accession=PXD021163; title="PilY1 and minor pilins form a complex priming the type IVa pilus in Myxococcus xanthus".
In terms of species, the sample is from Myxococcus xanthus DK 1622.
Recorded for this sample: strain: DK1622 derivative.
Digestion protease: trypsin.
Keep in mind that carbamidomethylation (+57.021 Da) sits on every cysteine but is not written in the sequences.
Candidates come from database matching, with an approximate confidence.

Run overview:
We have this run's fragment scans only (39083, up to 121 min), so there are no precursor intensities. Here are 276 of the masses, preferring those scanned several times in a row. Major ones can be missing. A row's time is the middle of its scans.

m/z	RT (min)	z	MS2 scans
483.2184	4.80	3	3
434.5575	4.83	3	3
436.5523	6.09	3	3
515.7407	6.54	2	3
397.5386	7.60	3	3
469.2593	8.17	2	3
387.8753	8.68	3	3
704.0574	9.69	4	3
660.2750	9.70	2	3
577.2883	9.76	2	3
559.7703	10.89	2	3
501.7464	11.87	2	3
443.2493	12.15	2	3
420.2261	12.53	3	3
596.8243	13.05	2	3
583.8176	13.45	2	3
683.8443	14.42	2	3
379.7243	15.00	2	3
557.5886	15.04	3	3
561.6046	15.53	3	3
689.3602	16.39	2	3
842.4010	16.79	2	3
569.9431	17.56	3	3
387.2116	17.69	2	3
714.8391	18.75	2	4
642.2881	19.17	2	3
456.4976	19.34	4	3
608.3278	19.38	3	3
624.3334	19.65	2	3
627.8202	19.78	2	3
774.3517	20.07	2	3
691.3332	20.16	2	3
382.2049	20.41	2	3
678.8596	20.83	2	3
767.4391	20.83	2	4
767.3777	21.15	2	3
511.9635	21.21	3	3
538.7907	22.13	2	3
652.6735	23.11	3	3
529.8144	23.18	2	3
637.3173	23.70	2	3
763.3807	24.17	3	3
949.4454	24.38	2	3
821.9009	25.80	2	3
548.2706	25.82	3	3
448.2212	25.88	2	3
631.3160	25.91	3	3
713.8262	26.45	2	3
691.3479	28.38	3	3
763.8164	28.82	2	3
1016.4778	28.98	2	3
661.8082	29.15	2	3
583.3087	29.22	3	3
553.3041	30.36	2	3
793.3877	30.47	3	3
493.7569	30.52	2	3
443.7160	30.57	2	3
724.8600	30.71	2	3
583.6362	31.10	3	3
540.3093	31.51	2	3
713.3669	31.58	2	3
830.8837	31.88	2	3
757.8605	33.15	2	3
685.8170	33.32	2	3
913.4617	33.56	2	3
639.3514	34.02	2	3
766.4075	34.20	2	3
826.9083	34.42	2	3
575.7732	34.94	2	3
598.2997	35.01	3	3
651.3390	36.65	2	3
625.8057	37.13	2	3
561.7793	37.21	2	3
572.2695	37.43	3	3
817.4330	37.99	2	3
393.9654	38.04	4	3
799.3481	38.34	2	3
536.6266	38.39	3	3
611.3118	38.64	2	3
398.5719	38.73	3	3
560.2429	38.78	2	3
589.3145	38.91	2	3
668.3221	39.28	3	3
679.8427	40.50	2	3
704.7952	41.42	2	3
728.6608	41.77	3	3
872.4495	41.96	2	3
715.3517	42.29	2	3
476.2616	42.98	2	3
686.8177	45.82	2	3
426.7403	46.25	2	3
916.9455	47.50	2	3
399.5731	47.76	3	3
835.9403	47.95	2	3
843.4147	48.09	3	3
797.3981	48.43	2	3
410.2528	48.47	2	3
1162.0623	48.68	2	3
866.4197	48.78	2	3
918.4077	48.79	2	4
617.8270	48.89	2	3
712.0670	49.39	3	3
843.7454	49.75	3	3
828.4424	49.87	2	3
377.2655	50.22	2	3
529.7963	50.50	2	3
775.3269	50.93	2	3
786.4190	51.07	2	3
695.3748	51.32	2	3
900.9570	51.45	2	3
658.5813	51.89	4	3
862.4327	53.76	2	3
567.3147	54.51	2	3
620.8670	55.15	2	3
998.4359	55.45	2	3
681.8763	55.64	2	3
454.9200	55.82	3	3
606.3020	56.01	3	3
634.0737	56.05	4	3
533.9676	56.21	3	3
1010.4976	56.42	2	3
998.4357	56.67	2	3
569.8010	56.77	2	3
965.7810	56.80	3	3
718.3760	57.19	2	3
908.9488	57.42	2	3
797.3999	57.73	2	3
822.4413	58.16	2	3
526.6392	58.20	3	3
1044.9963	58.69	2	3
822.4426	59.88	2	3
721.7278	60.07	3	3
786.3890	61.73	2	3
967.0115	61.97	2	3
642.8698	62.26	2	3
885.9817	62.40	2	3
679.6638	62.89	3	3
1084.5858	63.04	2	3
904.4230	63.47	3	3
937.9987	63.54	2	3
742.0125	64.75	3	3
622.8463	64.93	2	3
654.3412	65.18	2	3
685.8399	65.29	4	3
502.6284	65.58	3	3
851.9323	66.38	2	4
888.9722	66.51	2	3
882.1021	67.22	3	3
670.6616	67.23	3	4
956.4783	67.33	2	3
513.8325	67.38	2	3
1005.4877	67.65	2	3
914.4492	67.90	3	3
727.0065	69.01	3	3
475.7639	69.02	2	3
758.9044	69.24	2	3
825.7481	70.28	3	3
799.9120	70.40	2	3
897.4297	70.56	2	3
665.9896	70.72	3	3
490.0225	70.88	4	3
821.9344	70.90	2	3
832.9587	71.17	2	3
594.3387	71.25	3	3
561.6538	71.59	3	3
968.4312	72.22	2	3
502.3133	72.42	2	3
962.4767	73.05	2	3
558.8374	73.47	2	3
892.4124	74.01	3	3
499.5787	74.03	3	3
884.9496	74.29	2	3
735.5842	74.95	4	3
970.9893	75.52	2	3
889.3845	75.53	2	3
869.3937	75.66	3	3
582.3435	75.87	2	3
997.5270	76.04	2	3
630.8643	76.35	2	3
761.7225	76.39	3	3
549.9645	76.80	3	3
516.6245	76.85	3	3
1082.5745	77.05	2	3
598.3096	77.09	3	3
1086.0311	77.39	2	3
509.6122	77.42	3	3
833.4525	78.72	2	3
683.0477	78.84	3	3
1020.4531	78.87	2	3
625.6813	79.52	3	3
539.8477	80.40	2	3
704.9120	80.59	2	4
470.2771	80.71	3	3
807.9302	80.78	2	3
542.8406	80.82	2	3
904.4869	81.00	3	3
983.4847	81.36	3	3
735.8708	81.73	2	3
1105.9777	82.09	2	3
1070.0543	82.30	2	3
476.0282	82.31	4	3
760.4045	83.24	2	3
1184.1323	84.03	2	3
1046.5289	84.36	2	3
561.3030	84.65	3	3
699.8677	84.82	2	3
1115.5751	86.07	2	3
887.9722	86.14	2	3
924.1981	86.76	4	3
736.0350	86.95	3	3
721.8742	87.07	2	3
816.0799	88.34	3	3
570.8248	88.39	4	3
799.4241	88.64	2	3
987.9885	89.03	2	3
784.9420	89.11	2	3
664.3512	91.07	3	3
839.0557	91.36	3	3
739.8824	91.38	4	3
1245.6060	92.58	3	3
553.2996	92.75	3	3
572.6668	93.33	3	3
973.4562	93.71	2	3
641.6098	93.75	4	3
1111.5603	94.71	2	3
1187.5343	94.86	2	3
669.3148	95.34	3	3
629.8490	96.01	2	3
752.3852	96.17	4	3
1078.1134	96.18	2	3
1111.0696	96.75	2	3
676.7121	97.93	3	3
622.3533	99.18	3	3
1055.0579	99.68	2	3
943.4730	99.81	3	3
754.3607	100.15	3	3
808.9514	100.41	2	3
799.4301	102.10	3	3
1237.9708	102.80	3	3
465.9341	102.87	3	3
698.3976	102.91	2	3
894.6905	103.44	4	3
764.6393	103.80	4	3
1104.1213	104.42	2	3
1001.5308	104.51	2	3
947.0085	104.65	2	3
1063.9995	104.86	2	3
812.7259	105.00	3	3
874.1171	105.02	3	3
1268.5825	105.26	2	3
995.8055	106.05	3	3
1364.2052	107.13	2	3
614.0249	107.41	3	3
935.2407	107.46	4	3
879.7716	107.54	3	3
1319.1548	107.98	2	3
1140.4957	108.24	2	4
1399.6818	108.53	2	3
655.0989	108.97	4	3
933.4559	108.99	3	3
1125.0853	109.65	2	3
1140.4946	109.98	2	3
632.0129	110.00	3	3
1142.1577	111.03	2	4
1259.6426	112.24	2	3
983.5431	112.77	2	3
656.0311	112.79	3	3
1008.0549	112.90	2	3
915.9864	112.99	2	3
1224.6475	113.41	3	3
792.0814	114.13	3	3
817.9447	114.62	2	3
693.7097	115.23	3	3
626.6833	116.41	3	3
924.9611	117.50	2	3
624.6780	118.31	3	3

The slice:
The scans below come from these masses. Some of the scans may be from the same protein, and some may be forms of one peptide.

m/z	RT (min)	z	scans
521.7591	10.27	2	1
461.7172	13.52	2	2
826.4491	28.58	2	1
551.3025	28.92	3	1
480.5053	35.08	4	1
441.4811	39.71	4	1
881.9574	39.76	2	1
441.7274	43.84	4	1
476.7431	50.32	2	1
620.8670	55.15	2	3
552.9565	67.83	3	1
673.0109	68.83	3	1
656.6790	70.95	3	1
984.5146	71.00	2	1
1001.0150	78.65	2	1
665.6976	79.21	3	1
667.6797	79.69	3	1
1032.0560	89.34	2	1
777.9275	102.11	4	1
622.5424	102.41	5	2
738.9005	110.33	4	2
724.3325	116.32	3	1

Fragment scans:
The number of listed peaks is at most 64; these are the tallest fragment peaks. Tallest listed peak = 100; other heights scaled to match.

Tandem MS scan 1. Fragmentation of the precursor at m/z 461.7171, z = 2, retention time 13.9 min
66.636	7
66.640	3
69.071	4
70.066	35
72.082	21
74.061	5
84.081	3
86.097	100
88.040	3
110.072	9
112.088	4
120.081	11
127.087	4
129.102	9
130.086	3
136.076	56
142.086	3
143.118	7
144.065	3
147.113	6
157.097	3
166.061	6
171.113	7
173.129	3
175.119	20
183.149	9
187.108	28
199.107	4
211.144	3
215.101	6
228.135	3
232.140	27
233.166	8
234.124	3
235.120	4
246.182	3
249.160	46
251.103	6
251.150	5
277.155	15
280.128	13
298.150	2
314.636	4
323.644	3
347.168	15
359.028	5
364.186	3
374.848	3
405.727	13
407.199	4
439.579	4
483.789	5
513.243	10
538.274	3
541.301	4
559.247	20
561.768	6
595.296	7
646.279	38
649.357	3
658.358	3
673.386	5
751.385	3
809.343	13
Plausible peptides: {"IYSPDDGR": 0.99}
Source protein: Fused isobutyryl-CoA mutase (icmF, Q1DA41)
Annotated peaks:
- 175.119: y1
- 232.140: y2
- 347.168: y3
- 559.247: y5
- 280.128: y5 2+
- 646.279: y6
- 323.644: y6 2+
- 809.343: y7
- 277.155: b2
- 364.186: b3
- 314.636: y6-H2O 2+
- 249.160: a2
- 251.103: internal-YS
- 70.066: imm(P)
- 86.097: imm(L/I)
- 88.040: imm(D)
- 112.088: imm(R-NH3)
- 136.076: imm(Y)

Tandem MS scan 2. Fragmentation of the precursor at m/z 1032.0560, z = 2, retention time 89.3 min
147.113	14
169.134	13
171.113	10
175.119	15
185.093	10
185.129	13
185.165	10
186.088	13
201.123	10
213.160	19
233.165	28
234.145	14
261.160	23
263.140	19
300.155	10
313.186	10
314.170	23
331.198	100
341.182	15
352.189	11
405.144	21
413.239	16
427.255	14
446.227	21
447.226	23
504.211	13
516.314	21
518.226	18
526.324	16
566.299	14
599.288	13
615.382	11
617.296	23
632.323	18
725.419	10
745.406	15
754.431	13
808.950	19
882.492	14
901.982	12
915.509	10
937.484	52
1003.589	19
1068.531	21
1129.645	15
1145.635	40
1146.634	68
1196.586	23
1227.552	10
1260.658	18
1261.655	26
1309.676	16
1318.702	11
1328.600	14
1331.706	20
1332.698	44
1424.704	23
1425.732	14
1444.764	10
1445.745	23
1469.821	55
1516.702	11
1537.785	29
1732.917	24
Plausible peptides: {"FLADFPDKTLAVLSVDPSK": 0.99}
Source protein: Fused isobutyryl-CoA mutase (icmF, Q1DA41)
Annotated peaks:
- 147.113: y1
- 234.145: y2
- 331.198: y3
- 446.227: y4
- 632.323: y6
- 745.406: y7
- 915.509: y9
- 1129.645: y11
- 1469.821: y14
- 808.950: y15 2+
- 901.982: y17 2+
- 261.160: b2
- 447.226: b4
- 1318.702: b12
- 1732.917: b16
- 313.186: y3-H2O
- 314.170: y3-NH3
- 233.165: a2
- 300.155: internal-LAD
- 341.182: internal-PDK

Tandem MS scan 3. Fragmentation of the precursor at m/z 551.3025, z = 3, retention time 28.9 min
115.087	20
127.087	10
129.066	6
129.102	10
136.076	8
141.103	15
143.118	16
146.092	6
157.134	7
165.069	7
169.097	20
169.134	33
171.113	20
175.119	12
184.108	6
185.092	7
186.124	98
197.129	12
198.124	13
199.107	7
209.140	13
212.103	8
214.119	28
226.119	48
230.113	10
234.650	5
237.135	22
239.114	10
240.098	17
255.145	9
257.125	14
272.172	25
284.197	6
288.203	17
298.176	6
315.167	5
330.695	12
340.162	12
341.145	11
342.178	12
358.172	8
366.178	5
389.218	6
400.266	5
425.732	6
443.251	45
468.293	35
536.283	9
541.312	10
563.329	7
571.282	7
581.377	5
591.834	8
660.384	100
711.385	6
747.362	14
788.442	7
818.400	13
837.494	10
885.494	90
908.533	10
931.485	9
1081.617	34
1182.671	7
Plausible peptides: {"NVQQTPVPQPYKPR": 0.99}
Source protein: Fused isobutyryl-CoA mutase (icmF, Q1DA41)
Annotated peaks:
- 175.119: y1
- 272.172: y2
- 400.266: y3
- 563.329: y4
- 660.384: y5
- 330.695: y5 2+
- 788.442: y6
- 885.494: y7
- 443.251: y7 2+
- 1081.617: y9
- 541.312: y9 2+
- 1182.671: y10
- 591.834: y10 2+
- 214.119: b2
- 342.178: b3
- 571.282: b5
- 255.145: y2-NH3
- 711.385: y12-NH3 2+
- 186.124: a2
- 169.134: internal-PV-CO
- 171.113: internal-TP-CO
- 197.129: internal-PV
- 198.124: internal-PQ-CO
- 199.107: internal-TP
- 212.103: internal-QT-H2O
- 226.119: internal-PQ
- 230.113: internal-QT
- 257.125: internal-QQ
- 298.176: internal-TPV
- 340.162: internal-QQT-H2O
- 358.172: internal-QQT
- 389.218: internal-PYK
- 136.076: imm(Y)
Likely interfering peptide: M[+15.9949]QSSSHAAGGAALPVPR, 3+, precursor 551.61. Ions: y4 468.293, y5 581.377, y9 837.494, y10 908.533

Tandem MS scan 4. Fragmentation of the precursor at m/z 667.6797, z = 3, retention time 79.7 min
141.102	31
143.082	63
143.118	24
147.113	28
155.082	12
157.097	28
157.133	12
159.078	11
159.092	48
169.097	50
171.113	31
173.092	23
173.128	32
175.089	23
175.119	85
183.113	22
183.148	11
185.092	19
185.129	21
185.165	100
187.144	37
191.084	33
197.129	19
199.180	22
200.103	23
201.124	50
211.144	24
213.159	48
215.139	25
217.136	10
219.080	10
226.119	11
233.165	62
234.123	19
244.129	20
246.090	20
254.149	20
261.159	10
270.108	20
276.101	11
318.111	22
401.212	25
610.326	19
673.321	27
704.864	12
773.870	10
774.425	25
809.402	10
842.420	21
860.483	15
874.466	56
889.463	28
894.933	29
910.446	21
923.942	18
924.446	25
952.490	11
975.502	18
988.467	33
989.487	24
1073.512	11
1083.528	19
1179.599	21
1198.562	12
Plausible peptides: {"IVTAASLFDGHDAAINVMR": 0.90}
Source protein: Fused isobutyryl-CoA mutase (icmF, Q1DA41)
Annotated peaks:
- 175.119: y1
- 774.425: y7
- 889.463: y8
- 1083.528: y10
- 1198.562: y11
- 673.321: y12 2+
- 894.933: y17 2+
- 213.159: b2
- 975.502: b10
- 185.165: a2
- 226.119: internal-TAA-H2O
- 244.129: internal-TAA

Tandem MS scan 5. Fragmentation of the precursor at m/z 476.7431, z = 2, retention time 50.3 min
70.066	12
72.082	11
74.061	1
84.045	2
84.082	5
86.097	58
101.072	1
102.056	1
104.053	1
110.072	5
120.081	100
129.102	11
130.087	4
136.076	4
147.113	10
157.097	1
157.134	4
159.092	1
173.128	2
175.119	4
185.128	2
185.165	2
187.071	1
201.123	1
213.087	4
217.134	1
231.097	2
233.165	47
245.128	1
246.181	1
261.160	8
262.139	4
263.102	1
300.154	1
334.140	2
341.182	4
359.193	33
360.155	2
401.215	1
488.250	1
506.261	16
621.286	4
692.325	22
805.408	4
Relative to scan 2, this peptide measures about 1110.63 Da lighter. The peaks in common include scan 2's b2 and y1. Moved by the same mass: that scan's y14 to 359.193 (y3 here).
Plausible peptides: {"FLADFPDK": 0.99}
Source protein: Fused isobutyryl-CoA mutase (icmF, Q1DA41)
Annotated peaks:
- 147.113: y1
- 262.139: y2
- 359.193: y3
- 506.261: y4
- 621.286: y5
- 692.325: y6
- 805.408: y7
- 261.160: b2
- 129.102: y1-H2O
- 130.087: y1-NH3
- 341.182: y3-H2O
- 488.250: y4-H2O
- 233.165: a2
- 157.134: internal-LA-CO
- 185.128: internal-LA
- 187.071: internal-AD
- 213.087: internal-PD
- 217.134: internal-FP-CO
- 245.128: internal-FP
- 263.102: internal-DF
- 300.154: internal-LAD
- 334.140: internal-ADF
- 360.155: internal-DFP
- 70.066: imm(P)
- 84.082: imm(K-NH3)
- 86.097: imm(L/I)
- 120.081: imm(F)

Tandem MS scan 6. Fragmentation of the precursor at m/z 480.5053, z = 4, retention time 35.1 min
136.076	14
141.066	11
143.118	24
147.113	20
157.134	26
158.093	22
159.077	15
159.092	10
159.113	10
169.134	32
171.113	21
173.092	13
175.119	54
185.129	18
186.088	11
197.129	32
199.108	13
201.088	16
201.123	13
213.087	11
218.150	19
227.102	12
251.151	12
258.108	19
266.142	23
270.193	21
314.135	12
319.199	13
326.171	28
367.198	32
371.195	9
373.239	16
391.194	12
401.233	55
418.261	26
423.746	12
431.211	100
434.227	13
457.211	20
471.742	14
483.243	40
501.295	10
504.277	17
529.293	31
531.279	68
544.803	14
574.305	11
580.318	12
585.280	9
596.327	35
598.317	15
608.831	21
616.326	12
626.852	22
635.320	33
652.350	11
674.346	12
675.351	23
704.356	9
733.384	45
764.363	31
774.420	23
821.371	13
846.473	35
Plausible peptides: {"RLMQSSGAEIIHLGHNR": 0.99}
Source protein: Fused isobutyryl-CoA mutase (icmF, Q1DA41)
Annotated peaks:
- 175.119: y1
- 483.243: y4
- 596.327: y5
- 733.384: y6
- 367.198: y6 2+
- 846.473: y7
- 544.803: y9 2+
- 580.318: y10 2+
- 608.831: y11 2+
- 652.350: y12 2+
- 270.193: b2
- 401.233: b3
- 201.123: b3 2+
- 529.293: b4
- 616.326: b5
- 158.093: y1-NH3
- 598.317: b5-H2O
- 373.239: a3
- 501.295: a4
- 258.108: internal-GAE
- 371.195: internal-GAEI

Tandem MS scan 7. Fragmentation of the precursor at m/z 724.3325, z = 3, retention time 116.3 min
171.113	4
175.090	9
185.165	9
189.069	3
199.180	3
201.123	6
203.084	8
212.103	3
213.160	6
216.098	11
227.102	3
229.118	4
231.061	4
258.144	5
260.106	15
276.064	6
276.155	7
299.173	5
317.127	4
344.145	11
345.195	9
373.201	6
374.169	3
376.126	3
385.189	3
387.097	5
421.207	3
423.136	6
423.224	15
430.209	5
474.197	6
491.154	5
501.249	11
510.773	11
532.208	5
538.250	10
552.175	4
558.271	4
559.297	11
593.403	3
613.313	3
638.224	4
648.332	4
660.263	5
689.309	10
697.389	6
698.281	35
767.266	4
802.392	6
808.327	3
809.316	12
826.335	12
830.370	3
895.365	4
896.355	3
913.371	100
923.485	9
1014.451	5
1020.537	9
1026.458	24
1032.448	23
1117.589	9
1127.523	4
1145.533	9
Plausible peptides: {"AMGLQGMIDDLISQCDFEK": 0.99}
Source protein: Fused isobutyryl-CoA mutase (icmF, Q1DA41)
Annotated peaks:
- 276.155: y2
- 423.224: y3
- 538.250: y4
- 698.281: y5
- 826.335: y6
- 913.371: y7
- 1026.458: y8
- 203.084: b2
- 260.106: b3
- 501.249: b5
- 558.271: b6
- 689.309: b7
- 802.392: b8
- 1032.448: b10
- 1145.533: b11
- 258.144: y2-H2O
- 808.327: y6-H2O
- 809.316: y6-NH3
- 895.365: y7-H2O
- 1127.523: b11-H2O
- 175.090: a2
- 171.113: internal-GL
- 189.069: internal-MG
- 201.123: internal-IS
- 216.098: internal-SQ
- 229.118: internal-ID
- 231.061: internal-DD
- 276.064: internal-CD
- 299.173: internal-GLQ
- 317.127: internal-QGM
- 344.145: internal-IDD
- 376.126: internal-SQC
- 423.136: internal-CDF
- 430.209: internal-MGLQ
- 491.154: internal-SQCD
- 552.175: internal-CDFE
Likely interfering peptide: LVLATLLALDNPNFDVAPPPEPQVPEK, 4+, precursor 725.15. Ions: b2 213.160, y6 697.389, y8 923.485, y9 1020.537, y10 1117.589

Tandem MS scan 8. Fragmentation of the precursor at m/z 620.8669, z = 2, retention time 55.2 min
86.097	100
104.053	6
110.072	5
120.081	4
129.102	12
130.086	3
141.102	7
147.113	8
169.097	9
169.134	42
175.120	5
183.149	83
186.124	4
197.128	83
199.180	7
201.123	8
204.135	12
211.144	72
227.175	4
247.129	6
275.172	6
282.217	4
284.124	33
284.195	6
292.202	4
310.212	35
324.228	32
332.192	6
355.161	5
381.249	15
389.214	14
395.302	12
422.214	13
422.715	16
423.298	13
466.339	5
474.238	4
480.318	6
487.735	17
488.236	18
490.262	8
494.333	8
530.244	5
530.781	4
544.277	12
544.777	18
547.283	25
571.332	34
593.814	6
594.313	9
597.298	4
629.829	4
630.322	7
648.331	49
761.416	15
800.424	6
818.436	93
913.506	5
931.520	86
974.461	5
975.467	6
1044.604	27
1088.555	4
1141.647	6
Plausible peptides: {"VPILGITGTGGAGK": 0.99}
Source protein: Fused isobutyryl-CoA mutase (icmF, Q1DA41)
Annotated peaks:
- 147.113: y1
- 204.135: y2
- 275.172: y3
- 332.192: y4
- 389.214: y5
- 490.262: y6
- 547.283: y7
- 648.331: y8
- 761.416: y9
- 818.436: y10
- 931.520: y11
- 1044.604: y12
- 1141.647: y13
- 571.332: y13 2+
- 197.128: b2
- 310.212: b3
- 423.298: b4
- 480.318: b5
- 129.102: y1-H2O
- 130.086: y1-NH3
- 186.124: y2-H2O
- 630.322: y8-H2O
- 800.424: y10-H2O
- 913.506: y11-H2O
- 292.202: b3-H2O
- 169.134: a2
- 282.217: a3
- 395.302: a4
- 183.149: internal-PI-CO
- 199.180: internal-IL-CO
- 211.144: internal-PI
- 227.175: internal-IL
- 284.195: internal-ILG
- 324.228: internal-PIL
- 381.249: internal-PILG
- 494.333: internal-PILGI
- 86.097: imm(L/I)

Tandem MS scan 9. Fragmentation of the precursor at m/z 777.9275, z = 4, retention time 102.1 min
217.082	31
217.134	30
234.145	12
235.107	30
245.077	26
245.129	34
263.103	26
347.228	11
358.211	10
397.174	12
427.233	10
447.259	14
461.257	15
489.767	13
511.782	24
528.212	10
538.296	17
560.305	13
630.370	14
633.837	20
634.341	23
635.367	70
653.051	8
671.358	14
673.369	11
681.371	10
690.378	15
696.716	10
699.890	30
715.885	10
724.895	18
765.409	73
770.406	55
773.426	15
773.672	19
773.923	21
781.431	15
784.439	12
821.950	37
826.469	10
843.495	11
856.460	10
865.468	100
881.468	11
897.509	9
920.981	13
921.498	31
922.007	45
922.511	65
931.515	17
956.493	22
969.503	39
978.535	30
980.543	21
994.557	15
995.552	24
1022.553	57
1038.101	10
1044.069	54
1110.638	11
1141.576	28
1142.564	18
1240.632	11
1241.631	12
Plausible peptides: {"GLFGVRPGHTPFLSLMEPGALTLIESGRR": 0.90}
Source protein: ATP synthase epsilon chain (atpC, Q1CX38)
Annotated peaks:
- 635.367: y12 2+
- 699.890: y13 2+
- 765.409: y14 2+
- 821.950: y15 2+
- 865.468: y16 2+
- 922.007: y17 2+
- 995.552: y18 2+
- 1044.069: y19 2+
- 630.370: b6
- 784.439: b8
- 921.498: b9
- 461.257: b9 2+
- 1022.553: b10
- 511.782: b10 2+
- 560.305: b11 2+
- 633.837: b12 2+
- 690.378: b13 2+
- 856.460: y16-H2O 2+
- 681.371: b13-H2O 2+
- 724.895: b14-H2O 2+
- 781.431: b15-H2O 2+
- 994.557: a10
- 773.426: precursor-H2O 4+
- 773.672: precursor-NH3 4+
- 217.082: internal-ES
- 217.134: internal-PF-CO
- 245.129: internal-PF
- 358.211: internal-PFL
- 634.341: b12 2+ 13C
- 773.923: precursor-NH3 4+ 13C
- 922.511: y17 2+ 13C

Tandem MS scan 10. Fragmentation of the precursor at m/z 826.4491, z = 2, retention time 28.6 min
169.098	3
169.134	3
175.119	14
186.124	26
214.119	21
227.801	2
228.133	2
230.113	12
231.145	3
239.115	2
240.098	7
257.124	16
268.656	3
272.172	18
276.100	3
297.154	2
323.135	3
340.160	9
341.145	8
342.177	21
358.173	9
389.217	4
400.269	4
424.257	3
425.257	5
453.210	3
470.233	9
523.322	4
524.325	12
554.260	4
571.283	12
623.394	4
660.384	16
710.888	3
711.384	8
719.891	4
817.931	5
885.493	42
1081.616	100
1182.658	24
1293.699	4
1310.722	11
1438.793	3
Same neutral mass as scan 3, at another charge and at about the same time. Shared peaks include scan 3's b5, y1, y2, y3, y5, y7, y9 and y10.
Plausible peptides: {"NVQQTPVPQPYKPR": 0.99}
Source protein: Fused isobutyryl-CoA mutase (icmF, Q1DA41)
Annotated peaks:
- 175.119: y1
- 272.172: y2
- 400.269: y3
- 660.384: y5
- 885.493: y7
- 1081.616: y9
- 1182.658: y10
- 1310.722: y11
- 1438.793: y12
- 719.891: y12 2+
- 214.119: b2
- 342.177: b3
- 470.233: b4
- 571.283: b5
- 1293.699: y11-NH3
- 710.888: y12-H2O 2+
- 711.384: y12-NH3 2+
- 453.210: b4-NH3
- 554.260: b5-NH3
- 186.124: a2
- 817.931: precursor-NH3 2+
- 228.133: internal-VQ
- 230.113: internal-QT
- 257.124: internal-QQ
- 340.160: internal-QQT-H2O
- 358.173: internal-QQT
- 389.217: internal-PYK

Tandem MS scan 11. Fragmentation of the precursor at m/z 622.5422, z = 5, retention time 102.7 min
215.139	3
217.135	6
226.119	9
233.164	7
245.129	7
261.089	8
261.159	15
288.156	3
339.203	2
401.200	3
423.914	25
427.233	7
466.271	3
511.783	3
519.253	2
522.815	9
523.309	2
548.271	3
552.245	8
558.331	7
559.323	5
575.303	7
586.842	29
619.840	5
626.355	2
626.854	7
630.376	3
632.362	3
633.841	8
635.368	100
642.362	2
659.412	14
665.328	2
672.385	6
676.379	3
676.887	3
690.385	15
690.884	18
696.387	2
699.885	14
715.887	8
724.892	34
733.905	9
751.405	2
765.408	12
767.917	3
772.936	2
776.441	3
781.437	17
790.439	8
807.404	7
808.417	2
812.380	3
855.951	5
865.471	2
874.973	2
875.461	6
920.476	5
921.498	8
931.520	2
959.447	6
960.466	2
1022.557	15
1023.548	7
Same neutral mass as scan 9, in a different charge state. Shared peaks include that scan's b10, b10 2+, b12 2+, b13 2+, y12 2+, y13 2+, y14 2+ and y16 2+.
Plausible peptides: {"GLFGVRPGHTPFLSLMEPGALTLIESGRR": 0.90}
Source protein: ATP synthase epsilon chain (atpC, Q1CX38)
Annotated peaks:
- 931.520: y8
- 466.271: y8 2+
- 522.815: y9 2+
- 558.331: y10 2+
- 586.842: y11 2+
- 635.368: y12 2+
- 423.914: y12 3+
- 699.885: y13 2+
- 765.408: y14 2+
- 865.471: y16 2+
- 696.387: y19 3+
- 630.376: b6
- 921.498: b9
- 1022.557: b10
- 511.783: b10 2+
- 633.841: b12 2+
- 690.385: b13 2+
- 733.905: b14 2+
- 790.439: b15 2+
- 855.951: b16 2+
- 920.476: b17 2+
- 626.355: y12-H2O 2+
- 626.854: y12-NH3 2+
- 690.884: y13-H2O 2+
- 724.892: b14-H2O 2+
- 781.437: b15-H2O 2+
- 215.139: internal-LT
- 217.135: internal-PF-CO
- 226.119: internal-PGA
- 233.164: internal-LF-CO
- 245.129: internal-PF
- 261.089: internal-ME
- 261.159: internal-LF
- 339.203: internal-PGAL

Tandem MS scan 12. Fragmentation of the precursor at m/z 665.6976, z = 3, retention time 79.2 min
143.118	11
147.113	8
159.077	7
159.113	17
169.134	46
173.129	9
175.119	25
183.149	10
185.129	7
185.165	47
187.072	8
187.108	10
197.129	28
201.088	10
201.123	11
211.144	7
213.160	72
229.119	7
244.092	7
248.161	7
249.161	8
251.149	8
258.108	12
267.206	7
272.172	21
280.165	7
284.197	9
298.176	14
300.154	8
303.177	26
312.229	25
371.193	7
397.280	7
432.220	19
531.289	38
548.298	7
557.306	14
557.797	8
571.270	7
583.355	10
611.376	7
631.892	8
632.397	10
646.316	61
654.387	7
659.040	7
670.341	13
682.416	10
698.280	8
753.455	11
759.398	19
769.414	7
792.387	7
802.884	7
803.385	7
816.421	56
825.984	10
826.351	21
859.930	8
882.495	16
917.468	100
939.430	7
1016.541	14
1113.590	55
Plausible peptides: {"VLVLADAAEPVTGIDVEGAR": 0.99}
Source protein: ATP synthase epsilon chain (atpC, Q1CX38)
Annotated peaks:
- 175.119: y1
- 303.177: y3
- 432.220: y4
- 531.289: y5
- 646.316: y6
- 759.398: y7
- 816.421: y8
- 917.468: y9
- 1016.541: y10
- 1113.590: y11
- 213.160: b2
- 312.229: b3
- 611.376: b6
- 682.416: b7
- 753.455: b8
- 882.495: b9
- 548.298: y11-H2O 2+
- 185.165: a2
- 159.077: internal-TG
- 169.134: internal-PV-CO
- 173.129: internal-VT-CO
- 185.129: internal-LA
- 187.072: internal-AD
- 197.129: internal-PV
- 201.088: internal-AE
- 201.123: internal-VT
- 229.119: internal-ID
- 258.108: internal-ADA
- 280.165: internal-PVT-H2O
- 284.197: internal-VLA
- 298.176: internal-PVT
- 300.154: internal-LAD
- 371.193: internal-LADA
- 397.280: internal-LVLA

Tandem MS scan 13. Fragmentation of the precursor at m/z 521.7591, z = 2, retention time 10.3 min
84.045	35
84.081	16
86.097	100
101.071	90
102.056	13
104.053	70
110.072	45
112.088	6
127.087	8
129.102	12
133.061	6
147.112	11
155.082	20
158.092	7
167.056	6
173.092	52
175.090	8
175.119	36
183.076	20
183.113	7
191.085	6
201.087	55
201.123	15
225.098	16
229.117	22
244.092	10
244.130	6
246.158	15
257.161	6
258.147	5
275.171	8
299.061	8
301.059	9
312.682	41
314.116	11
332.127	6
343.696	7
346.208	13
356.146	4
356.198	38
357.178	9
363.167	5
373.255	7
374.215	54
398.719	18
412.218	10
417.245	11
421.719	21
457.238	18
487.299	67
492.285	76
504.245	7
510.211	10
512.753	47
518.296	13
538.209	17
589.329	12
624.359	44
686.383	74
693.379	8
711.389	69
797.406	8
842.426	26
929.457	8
Plausible peptides: {"EAMSHIQAR": 0.99}
Source protein: Fused isobutyryl-CoA mutase (icmF, Q1DA41)
Annotated peaks:
- 175.119: y1
- 246.158: y2
- 374.215: y3
- 487.299: y4
- 624.359: y5
- 312.682: y5 2+
- 711.389: y6
- 356.198: y6 2+
- 842.426: y7
- 421.719: y7 2+
- 457.238: y8 2+
- 201.087: b2
- 332.127: b3
- 158.092: y1-NH3
- 693.379: y6-H2O
- 183.076: b2-H2O
- 314.116: b3-H2O
- 538.209: b5-H2O
- 102.056: a1
- 173.092: a2
- 512.753: precursor-H2O 2+
- 225.098: internal-SH
- 84.045: imm(E-H2O)
- 86.097: imm(L/I)
- 101.071: imm(Q)
- 104.053: imm(M)
- 110.072: imm(H)
- 112.088: imm(R-NH3)
Likely interfering peptide: IDQPATAAQK, 2+, precursor 521.78. Ions: y1 147.112, b2 229.117, y2 275.171, y3 346.208, b3 357.178, y4 417.245, y5 518.296, y6 589.329, y7 686.383

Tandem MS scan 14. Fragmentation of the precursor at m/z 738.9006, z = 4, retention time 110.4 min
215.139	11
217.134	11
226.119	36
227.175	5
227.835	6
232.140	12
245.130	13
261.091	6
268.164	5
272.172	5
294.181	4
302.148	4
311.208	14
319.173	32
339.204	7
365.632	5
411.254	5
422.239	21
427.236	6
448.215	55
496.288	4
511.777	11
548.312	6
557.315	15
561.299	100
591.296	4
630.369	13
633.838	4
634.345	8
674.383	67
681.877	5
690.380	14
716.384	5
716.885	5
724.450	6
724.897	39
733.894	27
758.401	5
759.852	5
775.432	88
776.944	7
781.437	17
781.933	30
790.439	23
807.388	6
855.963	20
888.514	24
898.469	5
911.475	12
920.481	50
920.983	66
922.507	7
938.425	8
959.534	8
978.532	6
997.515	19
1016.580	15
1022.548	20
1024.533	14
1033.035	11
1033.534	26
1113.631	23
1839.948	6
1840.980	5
Compared with scan 11, this peptide measures about 156.10 Da lighter. The peaks in common include scan 11's b10, b10 2+, b12 2+, b13 2+, b14 2+, b15 2+, b16 2+ and b17 2+. Shifted by that mass, divided by the ion's charge: that scan's y8 to 775.432 (y7 here), y12 2+ to 557.315 (y11 2+ here).
Plausible peptides: {"GLFGVRPGHTPFLSLMEPGALTLIESGR": 0.99}
Source protein: ATP synthase epsilon chain (atpC, Q1CX38)
Annotated peaks:
- 232.140: y2
- 319.173: y3
- 448.215: y4
- 561.299: y5
- 674.383: y6
- 775.432: y7
- 888.514: y8
- 1016.580: y10
- 1113.631: y11
- 557.315: y11 2+
- 630.369: b6
- 1022.548: b10
- 511.777: b10 2+
- 633.838: b12 2+
- 690.380: b13 2+
- 733.894: b14 2+
- 790.439: b15 2+
- 855.963: b16 2+
- 1839.948: b17
- 920.481: b17 2+
- 997.515: b19 2+
- 1033.035: b20 2+
- 302.148: y3-NH3
- 758.401: y7-NH3
- 548.312: y11-H2O 2+
- 681.877: b13-NH3 2+
- 724.897: b14-H2O 2+
- 781.437: b15-H2O 2+
- 781.933: b15-NH3 2+
- 911.475: b17-H2O 2+
- 1024.533: b20-NH3 2+
- 215.139: internal-LT
- 217.134: internal-PF-CO
- 226.119: internal-PGA
- 227.175: internal-LI
- 245.130: internal-PF
- 261.091: internal-ME
- 339.204: internal-PGAL
- 920.983: b17 2+ 13C
- 1033.534: b20 2+ 13C

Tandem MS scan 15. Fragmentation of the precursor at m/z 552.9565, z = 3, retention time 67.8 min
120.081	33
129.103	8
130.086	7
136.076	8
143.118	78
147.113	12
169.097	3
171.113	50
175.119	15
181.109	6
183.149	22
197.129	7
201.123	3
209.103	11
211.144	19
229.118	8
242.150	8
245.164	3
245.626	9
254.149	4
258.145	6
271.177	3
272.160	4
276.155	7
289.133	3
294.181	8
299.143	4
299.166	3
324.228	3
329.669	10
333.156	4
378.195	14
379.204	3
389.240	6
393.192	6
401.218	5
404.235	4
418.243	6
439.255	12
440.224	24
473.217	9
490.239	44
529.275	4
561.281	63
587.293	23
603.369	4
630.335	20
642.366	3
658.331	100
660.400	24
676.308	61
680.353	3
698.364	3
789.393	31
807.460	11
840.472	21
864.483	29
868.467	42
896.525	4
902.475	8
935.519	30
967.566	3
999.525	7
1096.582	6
Plausible peptides: {"RPADFAPLLDAPSMR": 0.99}
Source protein: Fused isobutyryl-CoA mutase (icmF, Q1DA41)
Annotated peaks:
- 175.119: y1
- 393.192: y3
- 490.239: y4
- 245.626: y4 2+
- 561.281: y5
- 676.308: y6
- 789.393: y7
- 902.475: y8
- 999.525: y9
- 440.224: b4
- 587.293: b5
- 658.331: b6
- 329.669: b6 2+
- 378.195: b7 2+
- 868.467: b8
- 1096.582: b10
- 289.133: y2-NH3
- 473.217: y4-NH3
- 630.335: a6
- 840.472: a8
- 169.097: internal-PA
- 183.149: internal-PL-CO
- 201.123: internal-LD-CO
- 211.144: internal-PL
- 229.118: internal-LD
- 324.228: internal-PLL
- 439.255: internal-PLLD
- 120.081: imm(F)
Likely interfering peptide: GLAGFGLTIEK, 2+, precursor 553.32. Ions: y1 147.113, b2 171.113, b3 242.150, y2 276.155, y3 389.240, y5 603.369, y7 807.460, y8 864.483, y9 935.519

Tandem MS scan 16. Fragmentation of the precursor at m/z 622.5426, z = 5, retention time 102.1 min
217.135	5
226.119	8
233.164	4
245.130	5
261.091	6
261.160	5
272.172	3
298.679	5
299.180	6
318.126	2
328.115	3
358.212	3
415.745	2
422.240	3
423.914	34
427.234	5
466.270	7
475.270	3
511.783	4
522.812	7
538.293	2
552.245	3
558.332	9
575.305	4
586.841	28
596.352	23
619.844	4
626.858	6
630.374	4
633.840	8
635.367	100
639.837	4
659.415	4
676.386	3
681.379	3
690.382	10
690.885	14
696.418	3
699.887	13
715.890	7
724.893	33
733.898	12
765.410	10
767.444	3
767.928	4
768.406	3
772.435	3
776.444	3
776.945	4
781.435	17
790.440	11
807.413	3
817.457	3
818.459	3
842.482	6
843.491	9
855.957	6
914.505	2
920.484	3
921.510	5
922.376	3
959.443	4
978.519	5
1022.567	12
Same precursor as scan 11. The peaks in common include scan 11's y8 2+, y9 2+, y10 2+, y11 2+, y12 2+, y12 3+, y13 2+ and y14 2+.
Plausible peptides: {"GLFGVRPGHTPFLSLMEPGALTLIESGRR": 0.99}
Source protein: ATP synthase epsilon chain (atpC, Q1CX38)
Annotated peaks:
- 475.270: y4
- 415.745: y7 2+
- 466.270: y8 2+
- 522.812: y9 2+
- 558.332: y10 2+
- 586.841: y11 2+
- 635.367: y12 2+
- 423.914: y12 3+
- 699.887: y13 2+
- 765.410: y14 2+
- 630.374: b6
- 921.510: b9
- 511.783: b10 2+
- 633.840: b12 2+
- 690.382: b13 2+
- 733.898: b14 2+
- 790.440: b15 2+
- 855.957: b16 2+
- 920.484: b17 2+
- 914.505: y8-NH3
- 626.858: y12-NH3 2+
- 690.885: y13-H2O 2+
- 681.379: b13-H2O 2+
- 724.893: b14-H2O 2+
- 781.435: b15-H2O 2+
- 217.135: internal-PF-CO
- 226.119: internal-PGA
- 233.164: internal-LF-CO
- 245.130: internal-PF
- 261.091: internal-ME
- 261.160: internal-LF
- 358.212: internal-PFL

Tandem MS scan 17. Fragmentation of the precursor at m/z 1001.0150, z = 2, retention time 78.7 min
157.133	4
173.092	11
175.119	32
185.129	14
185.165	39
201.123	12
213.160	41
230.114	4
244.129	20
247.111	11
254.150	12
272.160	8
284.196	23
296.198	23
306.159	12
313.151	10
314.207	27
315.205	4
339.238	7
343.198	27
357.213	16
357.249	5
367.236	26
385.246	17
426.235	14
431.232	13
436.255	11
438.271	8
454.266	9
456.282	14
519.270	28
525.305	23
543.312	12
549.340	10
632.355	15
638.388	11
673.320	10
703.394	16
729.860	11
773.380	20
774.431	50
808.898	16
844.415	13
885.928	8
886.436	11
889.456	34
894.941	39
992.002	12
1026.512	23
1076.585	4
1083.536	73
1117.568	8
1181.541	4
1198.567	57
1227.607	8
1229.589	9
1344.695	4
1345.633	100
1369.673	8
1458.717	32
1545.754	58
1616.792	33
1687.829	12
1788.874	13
The same neutral mass as scan 4, in a different charge state. Shared peaks include that scan's b2, y1, y7, y8, y10, y11, y12 2+ and y17 2+.
Plausible peptides: {"IVTAASLFDGHDAAINVMR": 0.99}
Source protein: Fused isobutyryl-CoA mutase (icmF, Q1DA41)
Annotated peaks:
- 175.119: y1
- 306.159: y2
- 519.270: y4
- 632.355: y5
- 703.394: y6
- 774.431: y7
- 889.456: y8
- 1026.512: y9
- 1083.536: y10
- 1198.567: y11
- 1345.633: y12
- 673.320: y12 2+
- 1458.717: y13
- 729.860: y13 2+
- 1545.754: y14
- 773.380: y14 2+
- 1616.792: y15
- 808.898: y15 2+
- 1687.829: y16
- 844.415: y16 2+
- 1788.874: y17
- 894.941: y17 2+
- 213.160: b2
- 314.207: b3
- 385.246: b4
- 456.282: b5
- 543.312: b6
- 1227.607: b12
- 1369.673: b14
- 1181.541: y11-NH3
- 885.928: y17-H2O 2+
- 886.436: y17-NH3 2+
- 296.198: b3-H2O
- 367.236: b4-H2O
- 438.271: b5-H2O
- 525.305: b6-H2O
- 638.388: b7-H2O
- 185.165: a2
- 357.249: a4
- 992.002: precursor-H2O 2+
- 157.133: internal-AI-CO
- 173.092: internal-TA
- 185.129: internal-AI
- 201.123: internal-VT
- 230.114: internal-AAS
- 244.129: internal-TAA
- 254.150: internal-VTA-H2O
- 272.160: internal-VTA
- 343.198: internal-VTAA

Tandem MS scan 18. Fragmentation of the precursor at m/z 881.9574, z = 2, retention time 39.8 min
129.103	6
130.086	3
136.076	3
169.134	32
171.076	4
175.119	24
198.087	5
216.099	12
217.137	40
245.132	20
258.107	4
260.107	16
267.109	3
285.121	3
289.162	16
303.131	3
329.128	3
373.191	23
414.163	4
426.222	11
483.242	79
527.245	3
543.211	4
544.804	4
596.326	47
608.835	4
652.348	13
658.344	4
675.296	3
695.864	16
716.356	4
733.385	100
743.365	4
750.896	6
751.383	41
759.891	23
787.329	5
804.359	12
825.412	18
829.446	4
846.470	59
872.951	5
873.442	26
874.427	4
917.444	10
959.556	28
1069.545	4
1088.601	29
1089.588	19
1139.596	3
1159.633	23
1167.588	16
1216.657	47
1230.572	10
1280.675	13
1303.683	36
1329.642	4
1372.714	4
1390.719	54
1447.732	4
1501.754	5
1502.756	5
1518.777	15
Compared with scan 6, this peptide measures about 156.09 Da lighter. Recurring here: scan 6's y1, y4, y5, y6, y7, y9 2+, y11 2+ and y12 2+. Moved by the same mass: that scan's b4 to 373.191 (b3 here).
Plausible peptides: {"LMQSSGAEIIHLGHNR": 0.99}
Source protein: Fused isobutyryl-CoA mutase (icmF, Q1DA41)
Annotated peaks:
- 175.119: y1
- 289.162: y2
- 426.222: y3
- 483.242: y4
- 596.326: y5
- 733.385: y6
- 846.470: y7
- 959.556: y8
- 1088.601: y9
- 544.804: y9 2+
- 1159.633: y10
- 1216.657: y11
- 608.835: y11 2+
- 1303.683: y12
- 652.348: y12 2+
- 1390.719: y13
- 695.864: y13 2+
- 1518.777: y14
- 759.891: y14 2+
- 825.412: y15 2+
- 245.132: b2
- 373.191: b3
- 804.359: b8
- 917.444: b9
- 1167.588: b11
- 1280.675: b12
- 716.356: y6-NH3
- 829.446: y7-NH3
- 1372.714: y13-H2O
- 1501.754: y14-NH3
- 750.896: y14-H2O 2+
- 751.383: y14-NH3 2+
- 787.329: b8-NH3
- 217.137: a2
- 1139.596: a11
- 872.951: precursor-H2O 2+
- 873.442: precursor-NH3 2+
- 198.087: internal-QS-H2O
- 216.099: internal-QS
- 258.107: internal-GAE
- 260.107: internal-MQ
- 285.121: internal-QSS-H2O
- 303.131: internal-QSS
- 1502.756: y14-NH3 13C

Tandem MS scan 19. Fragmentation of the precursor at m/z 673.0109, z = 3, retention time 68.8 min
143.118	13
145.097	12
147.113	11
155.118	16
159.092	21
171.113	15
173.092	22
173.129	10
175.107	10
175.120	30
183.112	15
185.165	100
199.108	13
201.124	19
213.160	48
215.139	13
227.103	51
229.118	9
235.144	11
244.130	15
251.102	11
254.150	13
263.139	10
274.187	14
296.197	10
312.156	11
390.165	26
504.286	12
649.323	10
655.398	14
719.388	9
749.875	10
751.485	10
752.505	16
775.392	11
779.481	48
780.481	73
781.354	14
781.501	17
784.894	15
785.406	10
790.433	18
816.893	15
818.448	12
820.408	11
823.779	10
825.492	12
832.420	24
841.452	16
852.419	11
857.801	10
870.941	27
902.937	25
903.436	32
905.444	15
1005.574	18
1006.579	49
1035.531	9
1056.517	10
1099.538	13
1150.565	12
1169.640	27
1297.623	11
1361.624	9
Relative to scan 4, this peptide measures about 15.99 Da heavier. The peaks in common include scan 4's b2 and y1. Shifted by that mass, divided by the ion's charge: that scan's y7 to 790.433, y8 to 905.444, y10 to 1099.538, y17 2+ to 902.937.
Plausible peptides: {"IVTAASLFDGHDAAINVM[+15.9949]R": 0.99}
Source protein: Fused isobutyryl-CoA mutase (icmF, Q1DA41)
Annotated peaks:
- 175.120: y1
- 719.388: y6
- 790.433: y7
- 905.444: y8
- 1099.538: y10
- 1361.624: y12
- 816.893: y15 2+
- 852.419: y16 2+
- 902.937: y17 2+
- 213.160: b2
- 841.452: y8-CH4SO
- 1035.531: y10-CH4SO
- 1150.565: y11-CH4SO
- 1297.623: y12-CH4SO
- 784.894: y15-CH4SO 2+
- 870.941: y17-CH4SO 2+
- 296.197: b3-H2O
- 185.165: a2
- 244.130: internal-TAA
- 903.436: y17 2+ 13C

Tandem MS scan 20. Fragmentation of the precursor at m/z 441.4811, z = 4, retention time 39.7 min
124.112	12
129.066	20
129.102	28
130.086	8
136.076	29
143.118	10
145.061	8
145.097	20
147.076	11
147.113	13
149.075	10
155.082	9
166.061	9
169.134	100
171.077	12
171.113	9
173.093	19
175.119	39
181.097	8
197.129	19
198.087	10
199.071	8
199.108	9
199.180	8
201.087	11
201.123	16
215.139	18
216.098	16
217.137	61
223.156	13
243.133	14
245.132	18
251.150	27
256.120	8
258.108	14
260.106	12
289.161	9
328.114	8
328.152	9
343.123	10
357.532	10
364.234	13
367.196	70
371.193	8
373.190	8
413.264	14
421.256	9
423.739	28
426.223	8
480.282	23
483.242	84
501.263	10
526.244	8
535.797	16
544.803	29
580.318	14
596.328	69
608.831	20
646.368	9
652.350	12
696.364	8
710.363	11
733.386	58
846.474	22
The same neutral mass as scan 18, at another charge and at about the same time. The peaks in common include scan 18's y3, y4, y5, y6, y7, y9 2+, y11 2+ and y12 2+.
Plausible peptides: {"LMQSSGAEIIHLGHNR": 0.99}
Source protein: Fused isobutyryl-CoA mutase (icmF, Q1DA41)
Annotated peaks:
- 175.119: y1
- 289.161: y2
- 426.223: y3
- 483.242: y4
- 596.328: y5
- 733.386: y6
- 367.196: y6 2+
- 846.474: y7
- 423.739: y7 2+
- 480.282: y8 2+
- 544.803: y9 2+
- 580.318: y10 2+
- 608.831: y11 2+
- 652.350: y12 2+
- 245.132: b2
- 373.190: b3
- 535.797: y9-H2O 2+
- 217.137: a2
- 129.066: internal-GA
- 143.118: internal-LG-CO
- 145.061: internal-SG
- 171.113: internal-LG
- 173.093: internal-AE-CO
- 198.087: internal-QS-H2O
- 201.087: internal-AE
- 215.139: internal-EI-CO
- 216.098: internal-QS
- 223.156: internal-IH-CO
- 243.133: internal-EI
- 251.150: internal-IH
- 258.108: internal-GAE
- 260.106: internal-MQ
- 364.234: internal-IIH
- 371.193: internal-GAEI
- 421.256: internal-IHLG

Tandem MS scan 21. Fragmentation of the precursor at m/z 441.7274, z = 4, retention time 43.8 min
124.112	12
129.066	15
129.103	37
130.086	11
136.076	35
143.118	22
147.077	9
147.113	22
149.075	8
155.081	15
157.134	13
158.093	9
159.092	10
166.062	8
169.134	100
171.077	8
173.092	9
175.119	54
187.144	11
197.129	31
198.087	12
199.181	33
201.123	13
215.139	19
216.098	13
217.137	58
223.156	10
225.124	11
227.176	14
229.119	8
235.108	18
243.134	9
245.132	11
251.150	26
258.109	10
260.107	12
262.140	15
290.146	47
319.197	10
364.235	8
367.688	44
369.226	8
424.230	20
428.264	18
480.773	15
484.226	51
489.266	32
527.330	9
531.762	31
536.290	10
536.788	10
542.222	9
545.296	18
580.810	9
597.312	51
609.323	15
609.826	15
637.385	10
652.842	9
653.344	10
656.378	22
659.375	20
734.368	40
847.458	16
Against scan 18, the neutral mass is about 0.98 Da heavier. Recurring here: scan 18's b2 and y1. Moved by the same mass: scan 18's y2 to 290.146, y4 to 484.226, y5 to 597.312, y6 to 734.368, y7 to 847.458.
Plausible peptides: {"LMQSSGAEIIHLGHN[+0.9840]R": 0.99}
Source protein: Fused isobutyryl-CoA mutase (icmF, Q1DA41)
Annotated peaks:
- 175.119: y1
- 290.146: y2
- 484.226: y4
- 597.312: y5
- 734.368: y6
- 367.688: y6 2+
- 847.458: y7
- 424.230: y7 2+
- 480.773: y8 2+
- 545.296: y9 2+
- 580.810: y10 2+
- 609.323: y11 2+
- 652.842: y12 2+
- 245.132: b2
- 158.093: y1-NH3
- 536.290: y9-H2O 2+
- 217.137: a2
- 198.087: internal-SGA-H2O
- 216.098: internal-SGA
- 258.109: internal-GAE
- 364.235: internal-IIH
- 536.788: y9-H2O 2+ 13C
- 609.826: y11 2+ 13C
- 653.344: y12 2+ 13C

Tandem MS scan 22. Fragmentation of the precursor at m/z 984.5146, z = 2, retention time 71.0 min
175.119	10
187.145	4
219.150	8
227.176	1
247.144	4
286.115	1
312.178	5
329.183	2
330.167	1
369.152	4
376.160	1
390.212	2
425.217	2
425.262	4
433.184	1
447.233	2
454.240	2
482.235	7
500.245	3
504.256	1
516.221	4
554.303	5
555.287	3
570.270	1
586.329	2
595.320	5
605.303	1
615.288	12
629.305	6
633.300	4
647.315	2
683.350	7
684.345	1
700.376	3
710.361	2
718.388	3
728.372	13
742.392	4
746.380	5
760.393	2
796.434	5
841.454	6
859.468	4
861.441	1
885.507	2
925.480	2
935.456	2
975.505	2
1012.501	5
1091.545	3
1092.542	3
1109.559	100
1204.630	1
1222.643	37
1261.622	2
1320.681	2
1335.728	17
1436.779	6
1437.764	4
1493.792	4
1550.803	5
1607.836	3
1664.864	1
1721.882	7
Plausible peptides: {"VFGGGGGTILPSEIEELHR": 0.99}
Source protein: Fused isobutyryl-CoA mutase (icmF, Q1DA41)
Annotated peaks:
- 175.119: y1
- 312.178: y2
- 425.262: y3
- 554.303: y4
- 683.350: y5
- 796.434: y6
- 925.480: y7
- 1012.501: y8
- 1109.559: y9
- 555.287: y9 2+
- 1222.643: y10
- 1335.728: y11
- 1436.779: y12
- 1493.792: y13
- 1550.803: y14
- 1607.836: y15
- 1664.864: y16
- 1721.882: y17
- 861.441: y17 2+
- 247.144: b2
- 633.300: b8
- 746.380: b9
- 859.468: b10
- 1091.545: y9-H2O
- 1092.542: y9-NH3
- 1204.630: y10-H2O
- 615.288: b8-H2O
- 728.372: b9-H2O
- 841.454: b10-H2O
- 219.150: a2
- 605.303: a8
- 718.388: a9
- 975.505: precursor-H2O 2+
- 227.176: internal-IL
- 329.183: internal-GGTI
- 330.167: internal-SEI

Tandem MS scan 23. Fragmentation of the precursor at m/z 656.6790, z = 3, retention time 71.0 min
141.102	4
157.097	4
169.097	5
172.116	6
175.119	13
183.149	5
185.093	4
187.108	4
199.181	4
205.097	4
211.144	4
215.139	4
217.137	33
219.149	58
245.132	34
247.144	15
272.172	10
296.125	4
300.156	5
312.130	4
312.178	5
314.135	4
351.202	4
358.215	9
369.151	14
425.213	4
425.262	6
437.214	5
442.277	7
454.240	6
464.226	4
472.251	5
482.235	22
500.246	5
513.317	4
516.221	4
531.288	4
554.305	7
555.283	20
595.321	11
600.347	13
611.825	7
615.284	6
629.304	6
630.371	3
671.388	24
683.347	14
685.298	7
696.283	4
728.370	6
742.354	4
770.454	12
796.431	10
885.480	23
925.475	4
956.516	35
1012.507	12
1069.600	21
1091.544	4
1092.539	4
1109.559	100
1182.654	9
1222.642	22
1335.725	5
The same neutral mass as scan 22, in a different charge state and at about the same time. The peaks in common include that scan's y5, y6, y7, y8, y9, y9 2+, y10 and y11.
Plausible peptides: {"VFGGGGGTILPSEIEELHR": 0.99}
Source protein: Fused isobutyryl-CoA mutase (icmF, Q1DA41)
Annotated peaks:
- 175.119: y1
- 312.178: y2
- 425.262: y3
- 554.305: y4
- 683.347: y5
- 796.431: y6
- 925.475: y7
- 1012.507: y8
- 1109.559: y9
- 555.283: y9 2+
- 1222.642: y10
- 611.825: y10 2+
- 1335.725: y11
- 247.144: b2
- 956.516: b11
- 454.240: y7-H2O 2+
- 1091.544: y9-H2O
- 1092.539: y9-NH3
- 615.284: b8-H2O
- 728.370: b9-H2O
- 219.149: a2
- 157.097: internal-PS-CO
- 183.149: internal-LP-CO
- 185.093: internal-PS
- 205.097: internal-FG
- 211.144: internal-LP
- 215.139: internal-TI
- 296.125: internal-PSE-H2O
- 314.135: internal-PSE

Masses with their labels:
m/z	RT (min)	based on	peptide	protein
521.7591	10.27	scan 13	EAMSHIQAR	icmF
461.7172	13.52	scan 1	IYSPDDGR	icmF
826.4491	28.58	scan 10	NVQQTPVPQPYKPR	icmF
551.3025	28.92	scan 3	NVQQTPVPQPYKPR	icmF
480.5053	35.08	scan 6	RLMQSSGAEIIHLGHNR	icmF
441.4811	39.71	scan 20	LMQSSGAEIIHLGHNR	icmF
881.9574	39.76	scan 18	LMQSSGAEIIHLGHNR	icmF
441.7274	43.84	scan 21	LMQSSGAEIIHLGHN[+0.9840]R	icmF
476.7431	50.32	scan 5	FLADFPDK	icmF
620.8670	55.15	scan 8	VPILGITGTGGAGK	icmF
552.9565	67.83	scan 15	RPADFAPLLDAPSMR	icmF
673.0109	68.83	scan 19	IVTAASLFDGHDAAINVM[+15.9949]R	icmF
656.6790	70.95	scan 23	VFGGGGGTILPSEIEELHR	icmF
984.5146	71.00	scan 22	VFGGGGGTILPSEIEELHR	icmF
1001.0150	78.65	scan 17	IVTAASLFDGHDAAINVMR	icmF
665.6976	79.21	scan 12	VLVLADAAEPVTGIDVEGAR	atpC
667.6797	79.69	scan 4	IVTAASLFDGHDAAINVMR	icmF
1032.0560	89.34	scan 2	FLADFPDKTLAVLSVDPSK	icmF
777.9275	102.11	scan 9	GLFGVRPGHTPFLSLMEPGALTLIESGRR	atpC
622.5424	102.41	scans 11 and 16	GLFGVRPGHTPFLSLMEPGALTLIESGRR	atpC
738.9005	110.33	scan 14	GLFGVRPGHTPFLSLMEPGALTLIESGR	atpC
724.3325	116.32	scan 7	AMGLQGMIDDLISQCDFEK	icmF

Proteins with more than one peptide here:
- Scans 1, 2, 3, 4, 5, 6, 7, 8, 10, 13, 15, 17, 18, 19, 20, 21, 22 and 23: 12 peptides of Fused isobutyryl-CoA mutase (icmF, Q1DA41). These scans cover residues 3-16, 21-56, 102-120, 126-167, 191-199, 203-216 and 227-245 of its 1155 residues.
- Scans 9, 11, 12, 14 and 16: 3 peptides of ATP synthase epsilon chain (atpC, Q1CX38). These scans cover residues 30-58 and 75-94 of its 136 residues.